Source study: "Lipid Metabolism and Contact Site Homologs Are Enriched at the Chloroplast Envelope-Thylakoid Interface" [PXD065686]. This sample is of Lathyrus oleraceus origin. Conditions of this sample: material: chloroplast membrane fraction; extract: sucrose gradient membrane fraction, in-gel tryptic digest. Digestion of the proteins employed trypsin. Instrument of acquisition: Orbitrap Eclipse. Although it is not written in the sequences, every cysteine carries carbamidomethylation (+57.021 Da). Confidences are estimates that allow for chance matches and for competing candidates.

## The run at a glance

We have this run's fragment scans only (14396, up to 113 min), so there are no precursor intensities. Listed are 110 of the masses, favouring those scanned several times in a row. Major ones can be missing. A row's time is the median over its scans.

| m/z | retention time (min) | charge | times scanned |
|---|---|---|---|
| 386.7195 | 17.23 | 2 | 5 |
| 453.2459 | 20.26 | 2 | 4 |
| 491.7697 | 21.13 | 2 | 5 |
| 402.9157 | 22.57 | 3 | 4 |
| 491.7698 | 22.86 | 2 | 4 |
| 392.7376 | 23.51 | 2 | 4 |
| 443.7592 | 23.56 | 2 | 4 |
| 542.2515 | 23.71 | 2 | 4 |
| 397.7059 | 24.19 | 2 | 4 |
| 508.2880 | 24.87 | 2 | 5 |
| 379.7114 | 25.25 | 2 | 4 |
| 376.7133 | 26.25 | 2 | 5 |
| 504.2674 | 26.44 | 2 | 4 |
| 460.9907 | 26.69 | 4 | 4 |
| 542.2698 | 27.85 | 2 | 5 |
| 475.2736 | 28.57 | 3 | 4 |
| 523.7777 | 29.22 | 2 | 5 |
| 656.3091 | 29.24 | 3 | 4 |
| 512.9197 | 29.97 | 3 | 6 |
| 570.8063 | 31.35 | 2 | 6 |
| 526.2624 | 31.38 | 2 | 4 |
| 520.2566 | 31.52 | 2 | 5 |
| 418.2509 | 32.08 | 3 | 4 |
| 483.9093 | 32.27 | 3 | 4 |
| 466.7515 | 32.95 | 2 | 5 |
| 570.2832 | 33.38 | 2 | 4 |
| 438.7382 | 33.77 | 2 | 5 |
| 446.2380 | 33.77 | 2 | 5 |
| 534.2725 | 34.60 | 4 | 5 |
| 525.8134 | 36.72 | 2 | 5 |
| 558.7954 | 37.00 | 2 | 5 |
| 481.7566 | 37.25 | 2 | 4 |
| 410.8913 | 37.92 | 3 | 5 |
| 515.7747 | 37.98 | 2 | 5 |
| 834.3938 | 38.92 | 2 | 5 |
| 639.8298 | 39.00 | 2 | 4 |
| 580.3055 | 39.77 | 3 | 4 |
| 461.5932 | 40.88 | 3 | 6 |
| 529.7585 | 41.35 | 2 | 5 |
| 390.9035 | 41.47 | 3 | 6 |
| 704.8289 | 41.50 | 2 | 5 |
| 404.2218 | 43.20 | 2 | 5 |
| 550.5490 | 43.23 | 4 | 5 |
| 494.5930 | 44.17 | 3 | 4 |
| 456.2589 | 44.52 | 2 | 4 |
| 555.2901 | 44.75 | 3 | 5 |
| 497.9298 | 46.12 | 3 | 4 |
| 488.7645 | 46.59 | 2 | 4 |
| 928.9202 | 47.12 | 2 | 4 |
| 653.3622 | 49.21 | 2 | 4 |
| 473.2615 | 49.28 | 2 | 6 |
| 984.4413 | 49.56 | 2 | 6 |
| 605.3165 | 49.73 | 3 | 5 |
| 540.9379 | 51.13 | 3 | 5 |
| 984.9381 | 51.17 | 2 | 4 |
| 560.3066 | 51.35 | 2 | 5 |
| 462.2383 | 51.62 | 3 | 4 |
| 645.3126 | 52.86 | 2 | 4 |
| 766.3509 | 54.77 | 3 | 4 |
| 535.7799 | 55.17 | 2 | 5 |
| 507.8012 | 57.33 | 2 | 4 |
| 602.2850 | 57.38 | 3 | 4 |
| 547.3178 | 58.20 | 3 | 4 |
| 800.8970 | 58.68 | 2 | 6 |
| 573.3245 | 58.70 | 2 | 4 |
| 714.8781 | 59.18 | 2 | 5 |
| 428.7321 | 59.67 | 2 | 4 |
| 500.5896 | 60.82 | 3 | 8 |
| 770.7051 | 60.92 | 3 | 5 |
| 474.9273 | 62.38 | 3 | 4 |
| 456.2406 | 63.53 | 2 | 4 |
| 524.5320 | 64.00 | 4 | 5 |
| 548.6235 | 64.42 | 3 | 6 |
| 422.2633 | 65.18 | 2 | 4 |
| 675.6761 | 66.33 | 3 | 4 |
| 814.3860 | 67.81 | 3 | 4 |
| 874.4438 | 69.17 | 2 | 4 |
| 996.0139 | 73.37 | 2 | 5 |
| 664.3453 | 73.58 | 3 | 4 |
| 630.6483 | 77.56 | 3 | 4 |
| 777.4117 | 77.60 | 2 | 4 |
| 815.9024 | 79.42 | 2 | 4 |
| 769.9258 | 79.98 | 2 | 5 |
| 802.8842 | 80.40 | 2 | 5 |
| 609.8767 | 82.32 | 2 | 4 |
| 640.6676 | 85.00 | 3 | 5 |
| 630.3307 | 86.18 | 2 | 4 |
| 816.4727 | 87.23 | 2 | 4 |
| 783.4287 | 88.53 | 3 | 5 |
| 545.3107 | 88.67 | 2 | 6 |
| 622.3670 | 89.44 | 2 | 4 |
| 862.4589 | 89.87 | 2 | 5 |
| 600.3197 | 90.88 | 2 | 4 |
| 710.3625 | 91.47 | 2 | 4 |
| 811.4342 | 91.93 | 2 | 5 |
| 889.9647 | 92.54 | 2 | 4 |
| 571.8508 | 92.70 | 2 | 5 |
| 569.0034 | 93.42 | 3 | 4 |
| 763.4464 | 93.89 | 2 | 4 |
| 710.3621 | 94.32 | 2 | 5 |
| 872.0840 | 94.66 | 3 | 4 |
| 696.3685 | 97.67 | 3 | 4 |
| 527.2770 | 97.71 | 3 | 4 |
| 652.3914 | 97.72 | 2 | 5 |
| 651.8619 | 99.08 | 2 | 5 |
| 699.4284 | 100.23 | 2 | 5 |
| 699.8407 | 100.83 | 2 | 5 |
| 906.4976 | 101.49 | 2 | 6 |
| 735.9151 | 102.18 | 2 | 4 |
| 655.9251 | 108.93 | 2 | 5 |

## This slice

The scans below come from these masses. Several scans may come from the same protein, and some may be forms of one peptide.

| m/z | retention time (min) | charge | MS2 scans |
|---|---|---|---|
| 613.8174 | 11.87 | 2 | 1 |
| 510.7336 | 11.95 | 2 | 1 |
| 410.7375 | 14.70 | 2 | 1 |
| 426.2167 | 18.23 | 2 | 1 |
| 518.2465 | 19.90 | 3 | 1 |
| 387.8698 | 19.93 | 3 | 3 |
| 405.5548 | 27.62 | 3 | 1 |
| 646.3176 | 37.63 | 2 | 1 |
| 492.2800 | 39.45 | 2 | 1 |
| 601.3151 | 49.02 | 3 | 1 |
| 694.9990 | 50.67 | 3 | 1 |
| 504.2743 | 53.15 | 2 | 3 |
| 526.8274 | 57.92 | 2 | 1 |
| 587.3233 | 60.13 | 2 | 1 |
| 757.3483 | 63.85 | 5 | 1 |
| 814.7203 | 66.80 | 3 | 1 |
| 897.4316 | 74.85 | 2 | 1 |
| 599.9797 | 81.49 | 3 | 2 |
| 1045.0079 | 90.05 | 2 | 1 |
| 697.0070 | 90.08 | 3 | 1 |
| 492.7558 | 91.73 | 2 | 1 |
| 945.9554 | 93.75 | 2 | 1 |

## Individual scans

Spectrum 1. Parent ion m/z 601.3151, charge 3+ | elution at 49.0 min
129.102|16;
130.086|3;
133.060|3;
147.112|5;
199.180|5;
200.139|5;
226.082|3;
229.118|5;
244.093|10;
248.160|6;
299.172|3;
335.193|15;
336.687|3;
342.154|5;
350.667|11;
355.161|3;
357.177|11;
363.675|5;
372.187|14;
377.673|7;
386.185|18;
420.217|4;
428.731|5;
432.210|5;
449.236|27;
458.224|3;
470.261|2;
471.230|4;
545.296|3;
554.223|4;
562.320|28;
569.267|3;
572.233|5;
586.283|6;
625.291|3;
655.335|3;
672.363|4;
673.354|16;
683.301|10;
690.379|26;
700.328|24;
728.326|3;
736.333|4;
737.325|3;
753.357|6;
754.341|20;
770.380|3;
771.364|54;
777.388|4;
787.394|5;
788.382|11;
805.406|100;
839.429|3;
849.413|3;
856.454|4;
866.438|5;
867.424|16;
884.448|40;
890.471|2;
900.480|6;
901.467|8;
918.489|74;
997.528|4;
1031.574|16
Likeliest peptide: AKEEQNALIDQLNSTK
Est. probability: 99%
Source protein: MAR-binding filament-like protein 1-1 (KIW84_074473, A0A9D4ZZZ5)
Peak labels:
y7	805.41
y8	918.49
b7	771.36
b8	884.45
y5	562.32
y4	449.24
y6	690.38
b6	700.33
b7-NH3	754.34
b7++	386.19
y9	1031.57
y6-NH3	673.35
y1-H2O	129.10
b8-NH3	867.42
y3	335.19
y7-NH3	788.38
b6++	350.67
internal-IDQ	357.18
b6-NH3	683.30
internal-DQ	244.09
y8-NH3	901.47
b7-NH3++	377.67
b5	586.28
b7-H2O	753.36
y2	248.16
y8-H2O	900.48
y7-H2O	787.39
y4-NH3	432.21
internal-ID	229.12
b2	200.14
y1	147.11
b6-NH3++	342.15
b8-H2O	866.44
a8	856.45
b9	997.53
y6-H2O	672.36
y5-NH3	545.30
b4	458.22
y1-NH3	130.09
y6-H2O++	336.69
internal-NAL	299.17
internal-LIDQ	470.26

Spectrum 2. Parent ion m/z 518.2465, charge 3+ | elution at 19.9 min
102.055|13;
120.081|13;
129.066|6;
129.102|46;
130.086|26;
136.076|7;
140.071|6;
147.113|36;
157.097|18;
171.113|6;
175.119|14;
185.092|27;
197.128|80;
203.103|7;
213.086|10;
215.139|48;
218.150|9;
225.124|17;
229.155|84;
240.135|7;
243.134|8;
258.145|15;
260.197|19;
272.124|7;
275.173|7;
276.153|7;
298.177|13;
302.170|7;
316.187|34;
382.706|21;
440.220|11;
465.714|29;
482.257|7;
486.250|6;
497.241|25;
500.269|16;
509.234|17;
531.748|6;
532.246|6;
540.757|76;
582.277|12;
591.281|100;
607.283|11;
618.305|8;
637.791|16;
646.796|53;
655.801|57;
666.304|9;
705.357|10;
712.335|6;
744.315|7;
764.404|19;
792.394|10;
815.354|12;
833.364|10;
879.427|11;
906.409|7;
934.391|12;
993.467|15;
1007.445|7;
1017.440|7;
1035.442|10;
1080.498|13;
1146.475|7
Likeliest peptide: ELETSNDGRQFEK
Est. probability: 99%
Source protein: Long chain acyl-CoA synthetase 9 (KIW84_061175, A0A9D5A3T3)
Peak labels:
y10++	591.28
y9++	540.76
y11++	655.80
y11-H2O++	646.80
a2	215.14
y1-H2O	129.10
y1	147.11
y1-NH3	130.09
y8++	497.24
y6++	382.71
y6	764.40
b2-H2O	225.12
y8	993.47
y2-H2O	258.15
imm(F)	120.08
a1	102.06
y9	1080.50
y10-H2O++	582.28
y7++	440.22
y7	879.43
b2	243.13
y2	276.15
y12++	712.34
y9-NH3++	532.25
y9-H2O++	531.75

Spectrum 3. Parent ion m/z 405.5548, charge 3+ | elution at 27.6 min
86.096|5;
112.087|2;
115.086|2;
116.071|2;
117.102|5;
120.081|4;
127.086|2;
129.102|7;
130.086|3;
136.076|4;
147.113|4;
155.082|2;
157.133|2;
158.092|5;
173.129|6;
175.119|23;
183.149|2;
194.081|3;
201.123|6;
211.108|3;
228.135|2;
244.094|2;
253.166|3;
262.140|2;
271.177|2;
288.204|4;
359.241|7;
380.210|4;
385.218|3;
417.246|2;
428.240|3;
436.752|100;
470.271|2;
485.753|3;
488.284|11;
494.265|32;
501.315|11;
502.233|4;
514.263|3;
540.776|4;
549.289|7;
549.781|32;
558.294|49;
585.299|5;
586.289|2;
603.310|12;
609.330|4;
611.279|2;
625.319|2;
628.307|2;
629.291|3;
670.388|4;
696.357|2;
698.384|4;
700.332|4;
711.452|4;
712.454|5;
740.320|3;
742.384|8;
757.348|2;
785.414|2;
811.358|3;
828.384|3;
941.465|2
Likeliest peptide: VQDIRDEALR
Est. probability: 99%
Source protein: Inactive ATP-dependent zinc metalloprotease FTSHI 4 (KIW84_051984, A0A9D4WMH4)
Peak labels:
y7++	436.75
y9++	558.29
y9-NH3++	549.78
y8++	494.27
y1	175.12
y5	603.31
y4	488.28
y6-NH3	742.38
y9-H2O++	549.29
y3	359.24
imm(L/I)	86.10
y5-H2O	585.30
y1-NH3	158.09
y6++	380.21
y2	288.20
b2-NH3	211.11
internal-IRDE	514.26
internal-DIR	385.22
y7-NH3++	428.24
y8-NH3++	485.75
y2-NH3	271.18
internal-QD	244.09
imm(R-NH3)	112.09
b2	228.14
y4-H2O	470.27
y5-NH3	586.29

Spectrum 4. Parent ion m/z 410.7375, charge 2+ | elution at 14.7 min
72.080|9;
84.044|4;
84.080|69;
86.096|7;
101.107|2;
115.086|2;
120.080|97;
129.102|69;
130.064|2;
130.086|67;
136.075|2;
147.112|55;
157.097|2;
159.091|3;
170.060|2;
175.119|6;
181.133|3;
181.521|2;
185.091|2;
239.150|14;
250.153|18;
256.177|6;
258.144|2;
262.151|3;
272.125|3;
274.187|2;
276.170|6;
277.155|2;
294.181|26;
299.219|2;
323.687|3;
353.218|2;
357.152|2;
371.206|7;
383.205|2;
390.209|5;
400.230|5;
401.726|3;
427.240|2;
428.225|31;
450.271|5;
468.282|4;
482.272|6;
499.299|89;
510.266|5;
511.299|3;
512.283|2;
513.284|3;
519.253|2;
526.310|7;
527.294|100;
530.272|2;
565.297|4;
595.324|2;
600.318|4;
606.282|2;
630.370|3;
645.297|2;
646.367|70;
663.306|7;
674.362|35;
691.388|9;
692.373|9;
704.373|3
Likeliest peptide: VRDGVFK
Est. probability: 99%
Source protein: Long chain acyl-CoA synthetase 9 (KIW84_061175, A0A9D5A3T3)
Peak labels:
b5	527.29
imm(F)	120.08
a5	499.30
a6	646.37
y1-H2O	129.10
imm(K-NH3)	84.08
y1-NH3	130.09
y1	147.11
b6	674.36
b4	428.23
y2	294.18
b2-NH3	239.15
imm(V)	72.08
b3	371.21
y2-H2O	276.17
b2	256.18
y4	450.27
b5-NH3	510.27
a4	400.23
y5	565.30
internal-DGV	272.13
y6-NH3	704.37
internal-GV	157.10
y2-NH3	277.16
imm(K)	101.11

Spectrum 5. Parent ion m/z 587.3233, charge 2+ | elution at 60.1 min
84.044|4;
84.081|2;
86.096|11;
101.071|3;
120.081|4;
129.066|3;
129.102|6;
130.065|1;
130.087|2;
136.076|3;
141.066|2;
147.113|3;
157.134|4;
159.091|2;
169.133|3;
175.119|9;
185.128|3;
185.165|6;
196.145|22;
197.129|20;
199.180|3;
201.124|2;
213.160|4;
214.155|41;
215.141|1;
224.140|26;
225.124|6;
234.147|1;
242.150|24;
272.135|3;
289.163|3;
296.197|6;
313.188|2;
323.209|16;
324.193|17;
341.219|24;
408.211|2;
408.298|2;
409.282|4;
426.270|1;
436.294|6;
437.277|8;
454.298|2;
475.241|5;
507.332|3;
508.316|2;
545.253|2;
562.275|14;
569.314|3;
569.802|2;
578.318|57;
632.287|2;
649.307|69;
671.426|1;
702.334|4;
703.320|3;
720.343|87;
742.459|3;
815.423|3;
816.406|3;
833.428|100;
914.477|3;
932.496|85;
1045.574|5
Likeliest peptide: QLVLASSWNR
Est. probability: 99%
Source protein: Inactive ATP-dependent zinc metalloprotease FTSHI 4 (KIW84_051984, A0A9D4WMH4)
Peak labels:
y7	833.43
y6	720.34
y8	932.50
y5	649.31
precursor-H2O++	578.32
a2	214.16
b2-H2O	224.14
b2	242.15
b3	341.22
b3-NH3	324.19
b3-H2O	323.21
y4	562.28
imm(L/I)	86.10
y1	175.12
b4-NH3	437.28
internal-LV-CO	185.17
b4-H2O	436.29
b2-NH3	225.12
y3	475.24
y9	1045.57
imm(Q-NH3)	84.04
internal-LA-CO	157.13
y6-H2O	702.33
internal-LV	213.16
y2-NH3	272.14
b5-H2O	507.33
y6-NH3	703.32
y2	289.16
a1	101.07
y7-NH3	816.41
y7-H2O	815.42
internal-LA	185.13
y7-H2O++	408.21
b4	454.30
b5-NH3	508.32
y4-NH3	545.25
imm(W)	159.09

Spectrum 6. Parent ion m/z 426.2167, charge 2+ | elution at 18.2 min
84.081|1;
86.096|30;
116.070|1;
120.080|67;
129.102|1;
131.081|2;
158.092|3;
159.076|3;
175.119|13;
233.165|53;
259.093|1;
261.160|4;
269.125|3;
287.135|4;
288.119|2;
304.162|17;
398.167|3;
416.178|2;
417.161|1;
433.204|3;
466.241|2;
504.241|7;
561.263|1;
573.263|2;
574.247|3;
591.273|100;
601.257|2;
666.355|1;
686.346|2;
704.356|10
Likeliest peptide: FISAEER
Est. probability: 99%
Source protein: Inactive ATP-dependent zinc metalloprotease FTSHI 4 (KIW84_051984, A0A9D4WMH4)
Peak labels:
y5	591.27
imm(F)	120.08
a2	233.17
imm(L/I)	86.10
y2	304.16
y1	175.12
y6	704.36
y4	504.24
y2-NH3	287.14
b2	261.16
y1-NH3	158.09
y3	433.20
y5-NH3	574.25
internal-SA	159.08
internal-SAE	288.12
internal-SA-CO	131.08
y5-H2O	573.26
y6-H2O	686.35
y3-NH3	416.18
internal-EE	259.09
internal-SAEE	417.16

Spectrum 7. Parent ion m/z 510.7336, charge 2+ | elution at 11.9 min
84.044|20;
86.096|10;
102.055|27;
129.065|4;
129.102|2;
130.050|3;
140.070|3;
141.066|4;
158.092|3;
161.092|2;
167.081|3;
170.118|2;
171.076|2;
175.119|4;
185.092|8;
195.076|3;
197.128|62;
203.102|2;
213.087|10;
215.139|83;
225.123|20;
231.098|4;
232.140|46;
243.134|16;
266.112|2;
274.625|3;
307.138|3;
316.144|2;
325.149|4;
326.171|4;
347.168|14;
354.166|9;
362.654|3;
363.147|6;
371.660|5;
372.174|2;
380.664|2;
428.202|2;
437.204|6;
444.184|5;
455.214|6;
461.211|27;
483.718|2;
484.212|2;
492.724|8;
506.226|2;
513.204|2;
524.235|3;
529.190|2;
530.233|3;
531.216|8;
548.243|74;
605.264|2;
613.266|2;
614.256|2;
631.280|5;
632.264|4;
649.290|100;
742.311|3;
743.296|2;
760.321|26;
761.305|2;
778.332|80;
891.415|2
Compared with scan 2, this peptide measures about 532.27 Da lighter. Shared peaks include that scan's b2. Moved by the same mass, divided by the ion's charge: scan 2's y6 to 232.14 (y2 here), y7 to 347.17 (y3 here), y8 to 461.21 (y4 here), y9 to 548.24 (y5 here), y9++ to 274.63 (y5++ here).
Likeliest peptide: ELETSNDGR
Est. probability: 99%
Source protein: Long chain acyl-CoA synthetase 9 (KIW84_061175, A0A9D5A3T3)
Peak labels:
y6	649.29
a2	215.14
y7	778.33
y5	548.24
y2	232.14
y4	461.21
a1	102.06
y7-H2O	760.32
b2-H2O	225.12
imm(E-H2O)	84.04
b2	243.13
y3	347.17
internal-ET-H2O	213.09
imm(L/I)	86.10
b3-H2O	354.17
y5-NH3	531.22
y8-H2O++	437.20
b4-H2O	455.21
y6-H2O	631.28
y4-NH3	444.18
y1	175.12
y6-NH3	632.26
internal-ET	231.10
y6++	325.15
y5-H2O	530.23
y1-NH3	158.09
y5++	274.63
y7-NH3	761.31
y5-NH3++	266.11
y8	891.42
b3	372.17
internal-ET-CO	203.10
y6-H2O++	316.14
y7-H2O++	380.66

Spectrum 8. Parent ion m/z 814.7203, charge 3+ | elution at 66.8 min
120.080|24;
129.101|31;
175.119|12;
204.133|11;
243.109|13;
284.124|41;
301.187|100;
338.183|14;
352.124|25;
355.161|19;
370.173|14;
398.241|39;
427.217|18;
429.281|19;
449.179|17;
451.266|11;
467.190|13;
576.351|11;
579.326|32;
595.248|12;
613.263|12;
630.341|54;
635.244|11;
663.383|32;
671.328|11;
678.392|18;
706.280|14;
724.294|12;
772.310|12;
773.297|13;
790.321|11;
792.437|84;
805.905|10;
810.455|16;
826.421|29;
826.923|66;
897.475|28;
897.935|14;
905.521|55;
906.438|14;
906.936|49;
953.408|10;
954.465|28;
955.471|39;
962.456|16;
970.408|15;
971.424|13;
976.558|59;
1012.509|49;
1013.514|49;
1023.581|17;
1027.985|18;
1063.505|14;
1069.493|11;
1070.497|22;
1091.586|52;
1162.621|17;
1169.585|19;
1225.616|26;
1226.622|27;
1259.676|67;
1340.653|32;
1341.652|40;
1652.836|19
Likeliest peptide: no confident match
Several fragments fit a peptide of similar m/z: GTGTANQCPTIDGGVDSFSFKPGK/3 at m/z 814.39, with y2 204.13, y3 301.19, y4 429.28, y5 576.35, y6 663.38, y7 810.46, y9 1012.51, y12 1225.62, y13 1340.65

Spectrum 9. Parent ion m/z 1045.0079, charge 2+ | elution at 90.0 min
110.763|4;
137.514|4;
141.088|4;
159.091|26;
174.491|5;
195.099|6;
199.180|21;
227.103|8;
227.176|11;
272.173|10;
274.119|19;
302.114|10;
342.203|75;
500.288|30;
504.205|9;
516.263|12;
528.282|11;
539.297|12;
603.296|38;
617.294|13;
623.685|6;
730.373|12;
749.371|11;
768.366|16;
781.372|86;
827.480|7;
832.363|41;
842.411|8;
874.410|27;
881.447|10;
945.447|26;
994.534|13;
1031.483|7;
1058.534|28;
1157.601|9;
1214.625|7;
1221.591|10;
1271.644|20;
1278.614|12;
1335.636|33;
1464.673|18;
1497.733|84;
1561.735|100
Likeliest peptide: LIDWPEGGYLINDSPM(ox)PR
Est. probability: 99%
Source protein: Long chain acyl-CoA synthetase 9 (KIW84_061175, A0A9D5A3T3)
Peak labels:
y14	1561.74
y14++	781.37
y14-CH4SO	1497.73
b3	342.20
y7	832.36
y5	603.30
y12	1335.64
a4	500.29
y9	1058.53
y15++	874.41
y8	945.45
imm(W)	159.09
a2	199.18
y12-CH4SO	1271.64
internal-DW-CO	274.12
y13	1464.67
y7-CH4SO	768.37
internal-PEGGYL	617.29
y9-CH4SO	994.53
y5-CH4SO	539.30
y11	1278.61
y4	516.26
y14-CH4SO++	749.37
b4	528.28
b2	227.18
y2	272.17
y10	1221.59
internal-DW	302.11
y8-CH4SO	881.45
y10-CH4SO	1157.60
y15-CH4SO++	842.41
internal-PE	227.10
b9	1031.48
y11-CH4SO	1214.63

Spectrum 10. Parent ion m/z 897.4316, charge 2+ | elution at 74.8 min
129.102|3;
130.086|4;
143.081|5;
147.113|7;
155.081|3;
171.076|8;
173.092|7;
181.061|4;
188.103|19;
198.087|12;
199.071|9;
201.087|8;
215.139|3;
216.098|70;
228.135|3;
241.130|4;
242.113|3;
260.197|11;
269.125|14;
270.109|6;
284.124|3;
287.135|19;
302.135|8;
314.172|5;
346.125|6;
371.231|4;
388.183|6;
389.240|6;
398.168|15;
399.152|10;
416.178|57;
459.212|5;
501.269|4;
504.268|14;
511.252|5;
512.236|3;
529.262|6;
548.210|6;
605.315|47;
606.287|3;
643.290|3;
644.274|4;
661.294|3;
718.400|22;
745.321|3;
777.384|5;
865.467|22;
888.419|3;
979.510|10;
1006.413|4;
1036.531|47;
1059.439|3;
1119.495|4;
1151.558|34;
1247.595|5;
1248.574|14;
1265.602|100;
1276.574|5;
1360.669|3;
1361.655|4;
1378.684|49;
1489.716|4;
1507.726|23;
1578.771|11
Likeliest peptide: NTAEINDGNFITDEIK
Est. probability: 99%
Source protein: ARC6 IMS domain-containing protein (KIW84_060142, A0A9D4W021)
Peak labels:
y11	1265.60
b2	216.10
b4	416.18
y12	1378.68
y9	1036.53
y5	605.32
y10	1151.56
y13	1507.73
y6	718.40
y7	865.47
a2	188.10
b3	287.14
b4-H2O	398.17
y4	504.27
b3-H2O	269.13
y11-NH3	1248.57
b2-H2O	198.09
y14	1578.77
y2	260.20
y8	979.51
b4-NH3	399.15
b2-NH3	199.07
internal-TAE	302.14
internal-AE	201.09
internal-TA	173.09
y1	147.11
y3	389.24
internal-TDE	346.13
a4	388.18
b3-NH3	270.11
b5	529.26
internal-AEI	314.17
b5-H2O	511.25
y11-H2O	1247.60
internal-ITDE	459.21
y13-H2O	1489.72
y3-H2O	371.23
y12-NH3	1361.66
a5	501.27
y1-NH3	130.09
b10-NH3	1059.44
internal-IT	215.14
y12-H2O	1360.67
internal-TAE-H2O	284.12
precursor-H2O++	888.42
internal-IN	228.14
b5-NH3	512.24
internal-TA-H2O	155.08
y1-H2O	129.10

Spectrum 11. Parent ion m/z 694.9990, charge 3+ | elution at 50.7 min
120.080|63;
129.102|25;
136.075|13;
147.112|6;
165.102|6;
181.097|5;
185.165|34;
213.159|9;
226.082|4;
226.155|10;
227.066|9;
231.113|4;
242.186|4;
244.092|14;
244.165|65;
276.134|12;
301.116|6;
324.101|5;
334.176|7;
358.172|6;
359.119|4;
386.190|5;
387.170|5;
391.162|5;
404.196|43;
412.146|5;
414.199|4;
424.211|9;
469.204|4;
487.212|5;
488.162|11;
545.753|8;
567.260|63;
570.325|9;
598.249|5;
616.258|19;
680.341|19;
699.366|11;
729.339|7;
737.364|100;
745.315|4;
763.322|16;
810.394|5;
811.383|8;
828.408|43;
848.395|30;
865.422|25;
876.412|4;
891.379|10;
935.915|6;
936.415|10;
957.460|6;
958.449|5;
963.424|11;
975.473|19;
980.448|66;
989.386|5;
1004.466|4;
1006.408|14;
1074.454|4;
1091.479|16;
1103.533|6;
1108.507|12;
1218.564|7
Likeliest peptide: VLKNDEEFQDQGIYCPK
Est. probability: 99%
Source protein: Inactive ATP-dependent zinc metalloprotease FTSHI 4 (KIW84_051984, A0A9D4WMH4)
Peak labels:
y6	737.36
y8	980.45
y2	244.17
imm(F)	120.08
y4	567.26
y3	404.20
b7	828.41
a2	185.17
y7-NH3	848.40
y7	865.42
y1-H2O	129.10
y5	680.34
b8	975.47
y9-NH3	1091.48
internal-QD	244.09
imm(Y)	136.08
y9	1108.51
internal-FQ	276.13
internal-NDEE	488.16
b6	699.37
y8-NH3	963.42
y2-H2O	226.16
y15++ isotope	936.42
b2	213.16
b5	570.33
y9-H2O++	545.75
b7-NH3	811.38
b10	1218.56
internal-GIY	334.18
y15++	935.92
internal-DQG	301.12
internal-KND	358.17
y1	147.11
b8-H2O	957.46
b9	1103.53
internal-FQD	391.16
b8-NH3	958.45
b7-H2O	810.39
internal-YC	324.10
internal-KNDE	487.21
y3-NH3	387.17
internal-LK	242.19
internal-DQGI	414.20
internal-NDE	359.12

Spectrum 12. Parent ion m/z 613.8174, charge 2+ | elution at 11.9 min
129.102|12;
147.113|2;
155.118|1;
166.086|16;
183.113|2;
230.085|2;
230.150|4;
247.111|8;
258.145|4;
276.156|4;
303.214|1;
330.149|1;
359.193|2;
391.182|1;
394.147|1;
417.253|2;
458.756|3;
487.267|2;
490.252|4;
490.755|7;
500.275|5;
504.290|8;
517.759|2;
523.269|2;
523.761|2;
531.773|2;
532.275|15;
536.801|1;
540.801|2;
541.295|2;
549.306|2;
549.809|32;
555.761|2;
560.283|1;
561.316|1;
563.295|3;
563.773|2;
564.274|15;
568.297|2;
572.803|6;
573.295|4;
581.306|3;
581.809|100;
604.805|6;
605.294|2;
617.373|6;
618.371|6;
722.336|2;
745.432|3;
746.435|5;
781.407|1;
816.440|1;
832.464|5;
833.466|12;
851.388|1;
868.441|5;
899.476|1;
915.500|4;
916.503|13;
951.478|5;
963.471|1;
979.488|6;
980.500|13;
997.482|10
Likeliest peptide: TKESYKVDEK
Est. probability: 90%
Source protein: Long chain acyl-CoA synthetase 9 (KIW84_061175, A0A9D5A3T3)
Peak labels:
y1-H2O	129.10
y8	997.48
b8	951.48
y7	868.44
y2	276.16
y4	490.25
b2	230.15
y2-H2O	258.15
y9++	563.30
b3	359.19
y1	147.11
y6	781.41
y3	391.18
Probably mixed in: VM(ox)M(ox)SQLSNRK/2 at m/z 613.31, with b2 247.11, y2 303.21, b3 394.15, y3 417.25, y4 504.29, y5 617.37, y6 745.43, y7 832.46

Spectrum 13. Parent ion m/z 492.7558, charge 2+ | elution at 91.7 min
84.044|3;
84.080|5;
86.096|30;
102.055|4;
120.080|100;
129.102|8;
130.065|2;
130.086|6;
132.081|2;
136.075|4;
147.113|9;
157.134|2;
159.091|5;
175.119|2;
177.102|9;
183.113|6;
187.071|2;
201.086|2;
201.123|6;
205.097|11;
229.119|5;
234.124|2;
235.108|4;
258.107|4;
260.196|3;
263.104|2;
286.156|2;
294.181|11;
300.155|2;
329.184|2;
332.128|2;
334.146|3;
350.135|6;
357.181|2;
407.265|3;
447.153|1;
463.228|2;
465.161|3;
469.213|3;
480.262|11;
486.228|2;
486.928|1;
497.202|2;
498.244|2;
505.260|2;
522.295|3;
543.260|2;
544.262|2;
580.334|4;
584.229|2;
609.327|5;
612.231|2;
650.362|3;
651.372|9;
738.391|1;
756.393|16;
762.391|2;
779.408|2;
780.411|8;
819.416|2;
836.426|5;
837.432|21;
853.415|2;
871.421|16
Likeliest peptide: IDFSDFLK
Est. probability: 99%
Source protein: Inactive ATP-dependent zinc metalloprotease FTSHI 4 (KIW84_051984, A0A9D4WMH4)
Peak labels:
imm(F)	120.08
imm(L/I)	86.10
y6	756.39
y7	871.42
y1	147.11
y1-H2O	129.10
a2	201.12
y1-NH3	130.09
internal-DFS	350.14
imm(K-NH3)	84.08
b2	229.12
y5	609.33
internal-FS	235.11
y3	407.27
internal-DFSD	465.16
y2	260.20
y4	522.30
internal-DF	263.10
b4	463.23
internal-FSDF	497.20
y4-NH3	505.26
y7-H2O	853.42
y6-H2O	738.39

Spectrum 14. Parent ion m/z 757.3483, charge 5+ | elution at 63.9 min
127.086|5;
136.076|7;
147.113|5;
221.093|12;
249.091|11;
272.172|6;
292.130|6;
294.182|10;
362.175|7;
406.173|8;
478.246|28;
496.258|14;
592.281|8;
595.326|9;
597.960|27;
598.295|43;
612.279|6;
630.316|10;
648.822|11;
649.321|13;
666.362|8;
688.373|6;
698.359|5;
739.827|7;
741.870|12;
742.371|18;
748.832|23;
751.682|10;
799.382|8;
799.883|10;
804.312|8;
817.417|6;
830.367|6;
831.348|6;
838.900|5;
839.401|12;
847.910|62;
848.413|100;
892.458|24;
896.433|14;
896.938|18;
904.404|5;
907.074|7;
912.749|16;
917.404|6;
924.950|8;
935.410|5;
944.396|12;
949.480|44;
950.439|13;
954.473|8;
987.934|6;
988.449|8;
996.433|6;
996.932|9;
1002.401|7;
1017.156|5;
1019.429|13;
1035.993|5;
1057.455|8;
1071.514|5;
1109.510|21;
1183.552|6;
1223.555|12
Likeliest peptide: M(ox)TIDEESLLNNRDEEEGPPDSVLNDHESNSKPR
Est. probability: 90%
Source protein: Sulfoquinovosyl transferase sqd2 (KIW84_076735, A0A9D4VZ11)
Peak labels:
y15++ isotope	848.41
y15++	847.91
y16+++ isotope	598.30
y16+++	597.96
y20-H2O++	1109.51
y16++ isotope	896.94
y13++ isotope	742.37
y16++	896.43
y11++ isotope	649.32
a2	221.09
y15-NH3++	839.40
y13++	741.87
y11++	648.82
b2	249.09
y14++ isotope	799.88
b17++ isotope	996.93
b7-H2O	804.31
y8	954.47
y17++	924.95
y14++	799.38
y10++	592.28
b3	362.18
y7	817.42
y2	272.17
y10	1183.55
b17++	996.43
b8-H2O	917.40
y6	688.37
b14-NH3++	830.37
y15-H2O++	838.90
y12++	698.36
b8	935.41

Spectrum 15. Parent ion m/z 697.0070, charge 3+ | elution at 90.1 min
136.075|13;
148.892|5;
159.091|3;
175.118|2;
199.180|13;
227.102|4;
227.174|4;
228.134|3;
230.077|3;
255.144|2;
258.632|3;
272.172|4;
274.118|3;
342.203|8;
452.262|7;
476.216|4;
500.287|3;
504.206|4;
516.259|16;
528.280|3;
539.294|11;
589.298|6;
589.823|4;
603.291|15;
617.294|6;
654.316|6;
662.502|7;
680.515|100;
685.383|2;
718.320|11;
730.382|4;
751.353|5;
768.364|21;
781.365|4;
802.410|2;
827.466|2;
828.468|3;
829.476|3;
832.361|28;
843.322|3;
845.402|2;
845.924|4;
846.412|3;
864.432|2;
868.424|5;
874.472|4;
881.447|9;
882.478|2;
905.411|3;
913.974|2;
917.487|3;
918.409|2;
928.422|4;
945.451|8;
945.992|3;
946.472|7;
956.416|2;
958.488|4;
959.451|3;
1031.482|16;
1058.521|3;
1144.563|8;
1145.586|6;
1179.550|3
Same neutral mass as scan 9, at another charge and at about the same time. The peaks in common include scan 9's b9, y2, y4, y5, y7, y8, y9 and y14++.
Likeliest peptide: LIDWPEGGYLINDSPM(ox)PR
Est. probability: 99%
Source protein: Long chain acyl-CoA synthetase 9 (KIW84_061175, A0A9D5A3T3)
Peak labels:
y7	832.36
y7-CH4SO	768.36
b9	1031.48
y4	516.26
y5	603.29
imm(Y)	136.08
a2	199.18
y5-CH4SO	539.29
y6	718.32
y8-CH4SO	881.45
b10	1144.56
y8	945.45
b3	342.20
y4-CH4SO	452.26
internal-PEGGYL	617.29
y6-CH4SO	654.32
b8	868.42
y2	272.17
internal-PEGGY	504.21
b2	227.17
y14++	781.37
y8-NH3	928.42
y4++	258.63
a4	500.29
b4	528.28
y9	1058.52
imm(W)	159.09
y2-NH3	255.14
y1	175.12

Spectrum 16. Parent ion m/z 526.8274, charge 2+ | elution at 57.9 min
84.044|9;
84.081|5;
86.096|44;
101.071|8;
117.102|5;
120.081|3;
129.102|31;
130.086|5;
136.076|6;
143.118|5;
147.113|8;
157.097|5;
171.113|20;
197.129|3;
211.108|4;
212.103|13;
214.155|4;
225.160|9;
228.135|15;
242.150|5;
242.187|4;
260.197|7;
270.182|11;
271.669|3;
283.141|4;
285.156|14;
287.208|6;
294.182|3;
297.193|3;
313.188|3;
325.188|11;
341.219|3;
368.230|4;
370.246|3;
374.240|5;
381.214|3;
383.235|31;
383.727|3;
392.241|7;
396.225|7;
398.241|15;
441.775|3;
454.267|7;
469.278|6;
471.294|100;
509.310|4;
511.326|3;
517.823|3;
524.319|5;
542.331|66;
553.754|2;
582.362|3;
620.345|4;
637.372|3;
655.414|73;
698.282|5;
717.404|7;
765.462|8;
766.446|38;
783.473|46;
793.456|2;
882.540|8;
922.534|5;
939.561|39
Likeliest peptide: IGVQLAPNIK
Est. probability: 99%
Source protein: PDZ domain-containing protein (KIW84_075429, A0A9D4VWN6)
Peak labels:
y4	471.29
y6	655.41
y5	542.33
y7	783.47
imm(L/I)	86.10
y9	939.56
y7-NH3	766.45
y1-H2O	129.10
b2	171.11
internal-VQ	228.14
b4	398.24
internal-GVQ	285.16
internal-PN	212.10
internal-PNI	325.19
b3	270.18
imm(Q-NH3)	84.04
imm(Q)	101.07
y8	882.54
a8	765.46
y1	147.11
y4-NH3	454.27
internal-LAPN	396.23
y7++	392.24
y2	260.20
y9-NH3	922.53
y3	374.24
imm(K-NH3)	84.08
internal-GV	157.10
y1-NH3	130.09
a2	143.12
internal-QL	242.15
a3	242.19
internal-QL-CO	214.16
internal-APN	283.14
internal-VQL	341.22
y8++	441.78
b6	582.36
a4	370.25
b5	511.33
y5++	271.67
y7-NH3++	383.73
internal-QLA	313.19
precursor-H2O++	517.82
b4-NH3	381.21
b8	793.46

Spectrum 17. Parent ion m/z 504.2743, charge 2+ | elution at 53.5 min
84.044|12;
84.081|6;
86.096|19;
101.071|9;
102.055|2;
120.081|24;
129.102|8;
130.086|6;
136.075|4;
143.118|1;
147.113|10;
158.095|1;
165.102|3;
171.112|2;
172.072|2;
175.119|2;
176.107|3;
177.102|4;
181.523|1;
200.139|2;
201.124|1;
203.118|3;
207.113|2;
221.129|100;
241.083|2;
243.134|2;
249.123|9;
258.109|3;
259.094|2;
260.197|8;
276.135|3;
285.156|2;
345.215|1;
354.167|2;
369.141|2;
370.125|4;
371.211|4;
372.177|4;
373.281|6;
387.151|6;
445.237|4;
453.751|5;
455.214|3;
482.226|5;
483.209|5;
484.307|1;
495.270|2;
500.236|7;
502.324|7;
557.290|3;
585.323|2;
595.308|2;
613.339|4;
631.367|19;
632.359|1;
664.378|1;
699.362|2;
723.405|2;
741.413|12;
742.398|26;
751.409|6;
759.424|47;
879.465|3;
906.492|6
Likeliest peptide: TFQEELLK
Est. probability: 99%
Source protein: Long chain acyl-CoA synthetase 9 (KIW84_061175, A0A9D5A3T3)
Peak labels:
a2	221.13
y6	759.42
y6-NH3	742.40
imm(F)	120.08
imm(L/I)	86.10
y5	631.37
y6-H2O	741.41
imm(E-H2O)	84.04
y1	147.11
imm(Q)	101.07
b2	249.12
y1-H2O	129.10
y2	260.20
internal-QEEL	500.24
y4	502.32
y3	373.28
y1-NH3	130.09
imm(K-NH3)	84.08
y7	906.49
internal-QEE	387.15
y7++	453.75
y6-H2O++	371.21
internal-EEL	372.18
y7-NH3++	445.24
internal-QE	258.11
internal-FQ	276.14
internal-EE-H2O	241.08
internal-QEE-H2O	369.14
precursor-H2O++	495.27
internal-EL	243.13
imm(E)	102.06
internal-EEL-H2O	354.17
internal-EE	259.09

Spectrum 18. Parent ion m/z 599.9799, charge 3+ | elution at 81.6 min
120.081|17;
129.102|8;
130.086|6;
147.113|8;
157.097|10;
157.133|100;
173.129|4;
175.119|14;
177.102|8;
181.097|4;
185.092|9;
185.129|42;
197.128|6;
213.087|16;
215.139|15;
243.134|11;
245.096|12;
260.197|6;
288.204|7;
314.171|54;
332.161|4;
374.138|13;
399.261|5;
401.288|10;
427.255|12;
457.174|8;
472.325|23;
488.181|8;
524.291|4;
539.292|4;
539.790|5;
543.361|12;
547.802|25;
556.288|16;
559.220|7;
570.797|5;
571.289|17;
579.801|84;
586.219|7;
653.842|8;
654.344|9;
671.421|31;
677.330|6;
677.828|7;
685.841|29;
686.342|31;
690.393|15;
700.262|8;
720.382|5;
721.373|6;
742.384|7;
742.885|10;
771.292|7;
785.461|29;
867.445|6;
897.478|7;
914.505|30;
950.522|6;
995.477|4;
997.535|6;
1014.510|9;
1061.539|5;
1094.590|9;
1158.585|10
Likeliest peptide: unassigned
Several fragments fit a peptide of similar m/z: AIELPDPM(ox)ENAGAALIR/3 at m/z 599.65, with y1 175.12, b2 185.13, y2 288.20, b3 314.17, y3 401.29, b4 427.26, y4 472.33, y5 543.36, y7 671.42, y8 785.46, y9 914.51, y10 1061.54

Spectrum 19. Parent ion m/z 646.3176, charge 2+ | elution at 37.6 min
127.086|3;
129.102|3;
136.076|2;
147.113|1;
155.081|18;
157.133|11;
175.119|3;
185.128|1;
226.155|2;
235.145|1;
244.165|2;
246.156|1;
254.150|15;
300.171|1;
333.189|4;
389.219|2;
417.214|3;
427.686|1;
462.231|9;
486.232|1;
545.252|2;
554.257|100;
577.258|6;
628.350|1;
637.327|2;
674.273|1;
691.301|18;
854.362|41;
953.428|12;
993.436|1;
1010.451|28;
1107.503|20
Likeliest peptide: AIPGVYNDESAR
Est. probability: 99%
Source protein: Uncharacterized protein (KIW84_060571, A0A9D5A420)
Peak labels:
y10++	554.26
y7	854.36
y9	1010.45
y10	1107.50
internal-PG	155.08
y6	691.30
internal-PGV	254.15
y8	953.43
a2	157.13
y4	462.23
y5	577.26
y3	333.19
internal-PGVY	417.21
internal-PG-CO	127.09
y1	175.12
imm(Y)	136.08
y10-H2O++	545.25
y7++	427.69
b2	185.13
y2	246.16
y9-NH3	993.44
y6-NH3	674.27

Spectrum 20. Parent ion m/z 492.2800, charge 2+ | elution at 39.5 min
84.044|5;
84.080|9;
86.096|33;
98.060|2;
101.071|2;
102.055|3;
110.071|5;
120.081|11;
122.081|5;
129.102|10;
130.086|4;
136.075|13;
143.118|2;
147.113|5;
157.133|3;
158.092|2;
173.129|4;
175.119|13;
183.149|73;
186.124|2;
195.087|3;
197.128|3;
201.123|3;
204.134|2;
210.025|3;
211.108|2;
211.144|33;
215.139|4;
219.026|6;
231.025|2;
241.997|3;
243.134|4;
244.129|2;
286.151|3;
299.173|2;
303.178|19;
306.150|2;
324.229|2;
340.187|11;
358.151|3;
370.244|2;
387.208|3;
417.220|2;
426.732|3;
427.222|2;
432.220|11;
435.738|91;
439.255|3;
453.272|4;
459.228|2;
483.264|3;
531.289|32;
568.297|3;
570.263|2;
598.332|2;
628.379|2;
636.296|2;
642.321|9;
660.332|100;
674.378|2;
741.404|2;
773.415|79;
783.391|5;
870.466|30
Likeliest peptide: LPIEVEQR
Est. probability: 99%
Source protein: PDZ domain-containing protein (KIW84_075429, A0A9D4VWN6)
Peak labels:
y5	660.33
y7++	435.74
y6	773.42
a2	183.15
imm(L/I)	86.10
b2	211.14
y4	531.29
y7	870.47
y2	303.18
y1	175.12
internal-PIE	340.19
y3	432.22
y5-H2O	642.32
imm(E-H2O)	84.04
internal-IE	243.13
internal-IE-CO	215.14
b4	453.27
y2-NH3	286.15
imm(E)	102.06
internal-PIEV	439.26
y7-H2O++	426.73
y6++	387.21
internal-PIEVE	568.30
y1-NH3	158.09
b3	324.23
y7-NH3++	427.22
imm(Q)	101.07

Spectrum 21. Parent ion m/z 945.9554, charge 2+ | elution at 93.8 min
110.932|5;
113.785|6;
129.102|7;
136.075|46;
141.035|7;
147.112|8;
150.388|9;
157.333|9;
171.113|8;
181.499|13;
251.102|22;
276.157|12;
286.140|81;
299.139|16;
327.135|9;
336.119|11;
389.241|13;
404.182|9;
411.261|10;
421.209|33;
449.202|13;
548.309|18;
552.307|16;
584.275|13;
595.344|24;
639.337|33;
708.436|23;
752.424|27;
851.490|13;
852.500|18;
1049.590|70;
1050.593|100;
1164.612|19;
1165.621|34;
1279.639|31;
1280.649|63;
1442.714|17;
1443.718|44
Likeliest peptide: LGDYYDDPTVLSYLEK
Est. probability: 99%
Source protein: ARC6 IMS domain-containing protein (KIW84_060142, A0A9D4W021)
Peak labels:
b3	286.14
y9	1049.59
imm(Y)	136.08
a4	421.21
y5	639.34
y11	1279.64
y6	752.42
internal-SY	251.10
y10	1164.61
y12	1442.71
internal-YY-CO	299.14
y4	552.31
y3	389.24
b4	449.20
y7	851.49
y2	276.16
internal-GDY	336.12
internal-PTVL	411.26
internal-YY	327.14
y1	147.11
b2	171.11
y1-H2O	129.10

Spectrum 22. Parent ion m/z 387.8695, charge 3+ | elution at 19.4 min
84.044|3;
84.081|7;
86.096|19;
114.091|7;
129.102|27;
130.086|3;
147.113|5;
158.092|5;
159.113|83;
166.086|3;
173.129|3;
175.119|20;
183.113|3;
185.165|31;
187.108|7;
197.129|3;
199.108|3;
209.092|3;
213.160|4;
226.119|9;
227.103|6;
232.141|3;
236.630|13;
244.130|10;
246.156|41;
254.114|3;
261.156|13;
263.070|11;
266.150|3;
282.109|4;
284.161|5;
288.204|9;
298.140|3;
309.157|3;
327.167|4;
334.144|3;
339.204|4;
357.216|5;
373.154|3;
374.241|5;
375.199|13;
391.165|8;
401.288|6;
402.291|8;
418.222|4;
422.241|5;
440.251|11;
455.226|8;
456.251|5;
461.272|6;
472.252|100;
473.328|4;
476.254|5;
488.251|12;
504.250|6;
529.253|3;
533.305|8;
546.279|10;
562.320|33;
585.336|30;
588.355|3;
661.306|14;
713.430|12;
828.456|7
Likeliest peptide: SVM(ox)DKLPEAR
Est. probability: 99%
Source protein: Sulfoquinovosyl transferase sqd2 (KIW84_076735, A0A9D4VZ11)
Peak labels:
y4	472.25
a2	159.11
y2	246.16
y5	585.34
y1	175.12
imm(L/I)	86.10
y4++	236.63
y3	375.20
y8++	488.25
y6	713.43
internal-M(ox)D	263.07
internal-DK	244.13
internal-M(ox)DK	391.17
y4-NH3	455.23
y7	828.46
b2	187.11
imm(K-NH3)	84.08
internal-M(ox)DKL	504.25
internal-PE	227.10
y8-CH4SO++	456.25
y1-NH3	158.09
y6++	357.22
b3	334.14
internal-PE-H2O	209.09
internal-PE-CO	199.11
imm(E-H2O)	84.04
internal-PEA	298.14

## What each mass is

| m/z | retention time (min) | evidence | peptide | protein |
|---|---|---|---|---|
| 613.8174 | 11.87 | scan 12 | TKESYKVDEK | Long chain acyl-CoA synthetase 9 (A0A9D5A3T3) |
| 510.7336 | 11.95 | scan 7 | ELETSNDGR | Long chain acyl-CoA synthetase 9 (A0A9D5A3T3) |
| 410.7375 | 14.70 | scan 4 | VRDGVFK | Long chain acyl-CoA synthetase 9 (A0A9D5A3T3) |
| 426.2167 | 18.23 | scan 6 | FISAEER | Inactive ATP-dependent zinc metalloprotease FTSHI 4 (A0A9D4WMH4) |
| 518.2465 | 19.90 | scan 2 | ELETSNDGRQFEK | Long chain acyl-CoA synthetase 9 (A0A9D5A3T3) |
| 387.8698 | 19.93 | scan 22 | SVM(ox)DKLPEAR | Sulfoquinovosyl transferase sqd2 (A0A9D4VZ11) |
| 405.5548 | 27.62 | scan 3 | VQDIRDEALR | Inactive ATP-dependent zinc metalloprotease FTSHI 4 (A0A9D4WMH4) |
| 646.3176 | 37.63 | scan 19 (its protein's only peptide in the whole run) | AIPGVYNDESAR | Uncharacterized protein (A0A9D5A420) (rests on one peptide) |
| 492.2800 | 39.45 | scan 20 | LPIEVEQR | PDZ domain-containing protein (A0A9D4VWN6) |
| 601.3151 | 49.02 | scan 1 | AKEEQNALIDQLNSTK | MAR-binding filament-like protein 1-1 (A0A9D4ZZZ5) |
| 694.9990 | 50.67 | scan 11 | VLKNDEEFQDQGIYCPK | Inactive ATP-dependent zinc metalloprotease FTSHI 4 (A0A9D4WMH4) |
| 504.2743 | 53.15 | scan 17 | TFQEELLK | Long chain acyl-CoA synthetase 9 (A0A9D5A3T3) |
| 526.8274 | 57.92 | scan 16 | IGVQLAPNIK | PDZ domain-containing protein (A0A9D4VWN6) |
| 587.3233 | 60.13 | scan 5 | QLVLASSWNR | Inactive ATP-dependent zinc metalloprotease FTSHI 4 (A0A9D4WMH4) |
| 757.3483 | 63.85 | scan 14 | M(ox)TIDEESLLNNRDEEEGPPDSVLNDHESNSKPR | Sulfoquinovosyl transferase sqd2 (A0A9D4VZ11) |
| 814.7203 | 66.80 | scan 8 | unknown | - |
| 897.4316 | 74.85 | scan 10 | NTAEINDGNFITDEIK | ARC6 IMS domain-containing protein (A0A9D4W021) |
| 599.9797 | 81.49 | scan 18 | unknown | - |
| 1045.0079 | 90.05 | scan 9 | LIDWPEGGYLINDSPM(ox)PR | Long chain acyl-CoA synthetase 9 (A0A9D5A3T3) |
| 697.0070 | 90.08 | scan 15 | LIDWPEGGYLINDSPM(ox)PR | Long chain acyl-CoA synthetase 9 (A0A9D5A3T3) |
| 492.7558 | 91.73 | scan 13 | IDFSDFLK | Inactive ATP-dependent zinc metalloprotease FTSHI 4 (A0A9D4WMH4) |
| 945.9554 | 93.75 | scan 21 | LGDYYDDPTVLSYLEK | ARC6 IMS domain-containing protein (A0A9D4W021) |

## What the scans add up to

- Scans 2, 4, 7, 9, 12, 15 and 17: 6 peptides of Long chain acyl-CoA synthetase 9 (KIW84_061175, A0A9D5A3T3). These scans cover residues 85-97, 358-364, 482-499, 520-529 and 683-690 of its 694 residues.
- Scans 3, 5, 6, 11 and 13: 5 peptides of Inactive ATP-dependent zinc metalloprotease FTSHI 4 (KIW84_051984, A0A9D4WMH4). These scans cover residues 103-112, 134-141, 291-297, 321-337 and 815-824 of its 842 residues.
- Scans 10 and 21: 2 peptides of ARC6 IMS domain-containing protein (KIW84_060142, A0A9D4W021). These scans cover residues 489-504 and 592-607 of its 794 residues.
- Scans 14 and 22: 2 peptides of Sulfoquinovosyl transferase sqd2 (KIW84_076735, A0A9D4VZ11). These scans cover residues 84-116 and 340-349 of its 540 residues.
- Scans 16 and 20: 2 peptides of PDZ domain-containing protein (KIW84_075429, A0A9D4VWN6). These scans cover residues 294-303 and 410-417 of its 448 residues.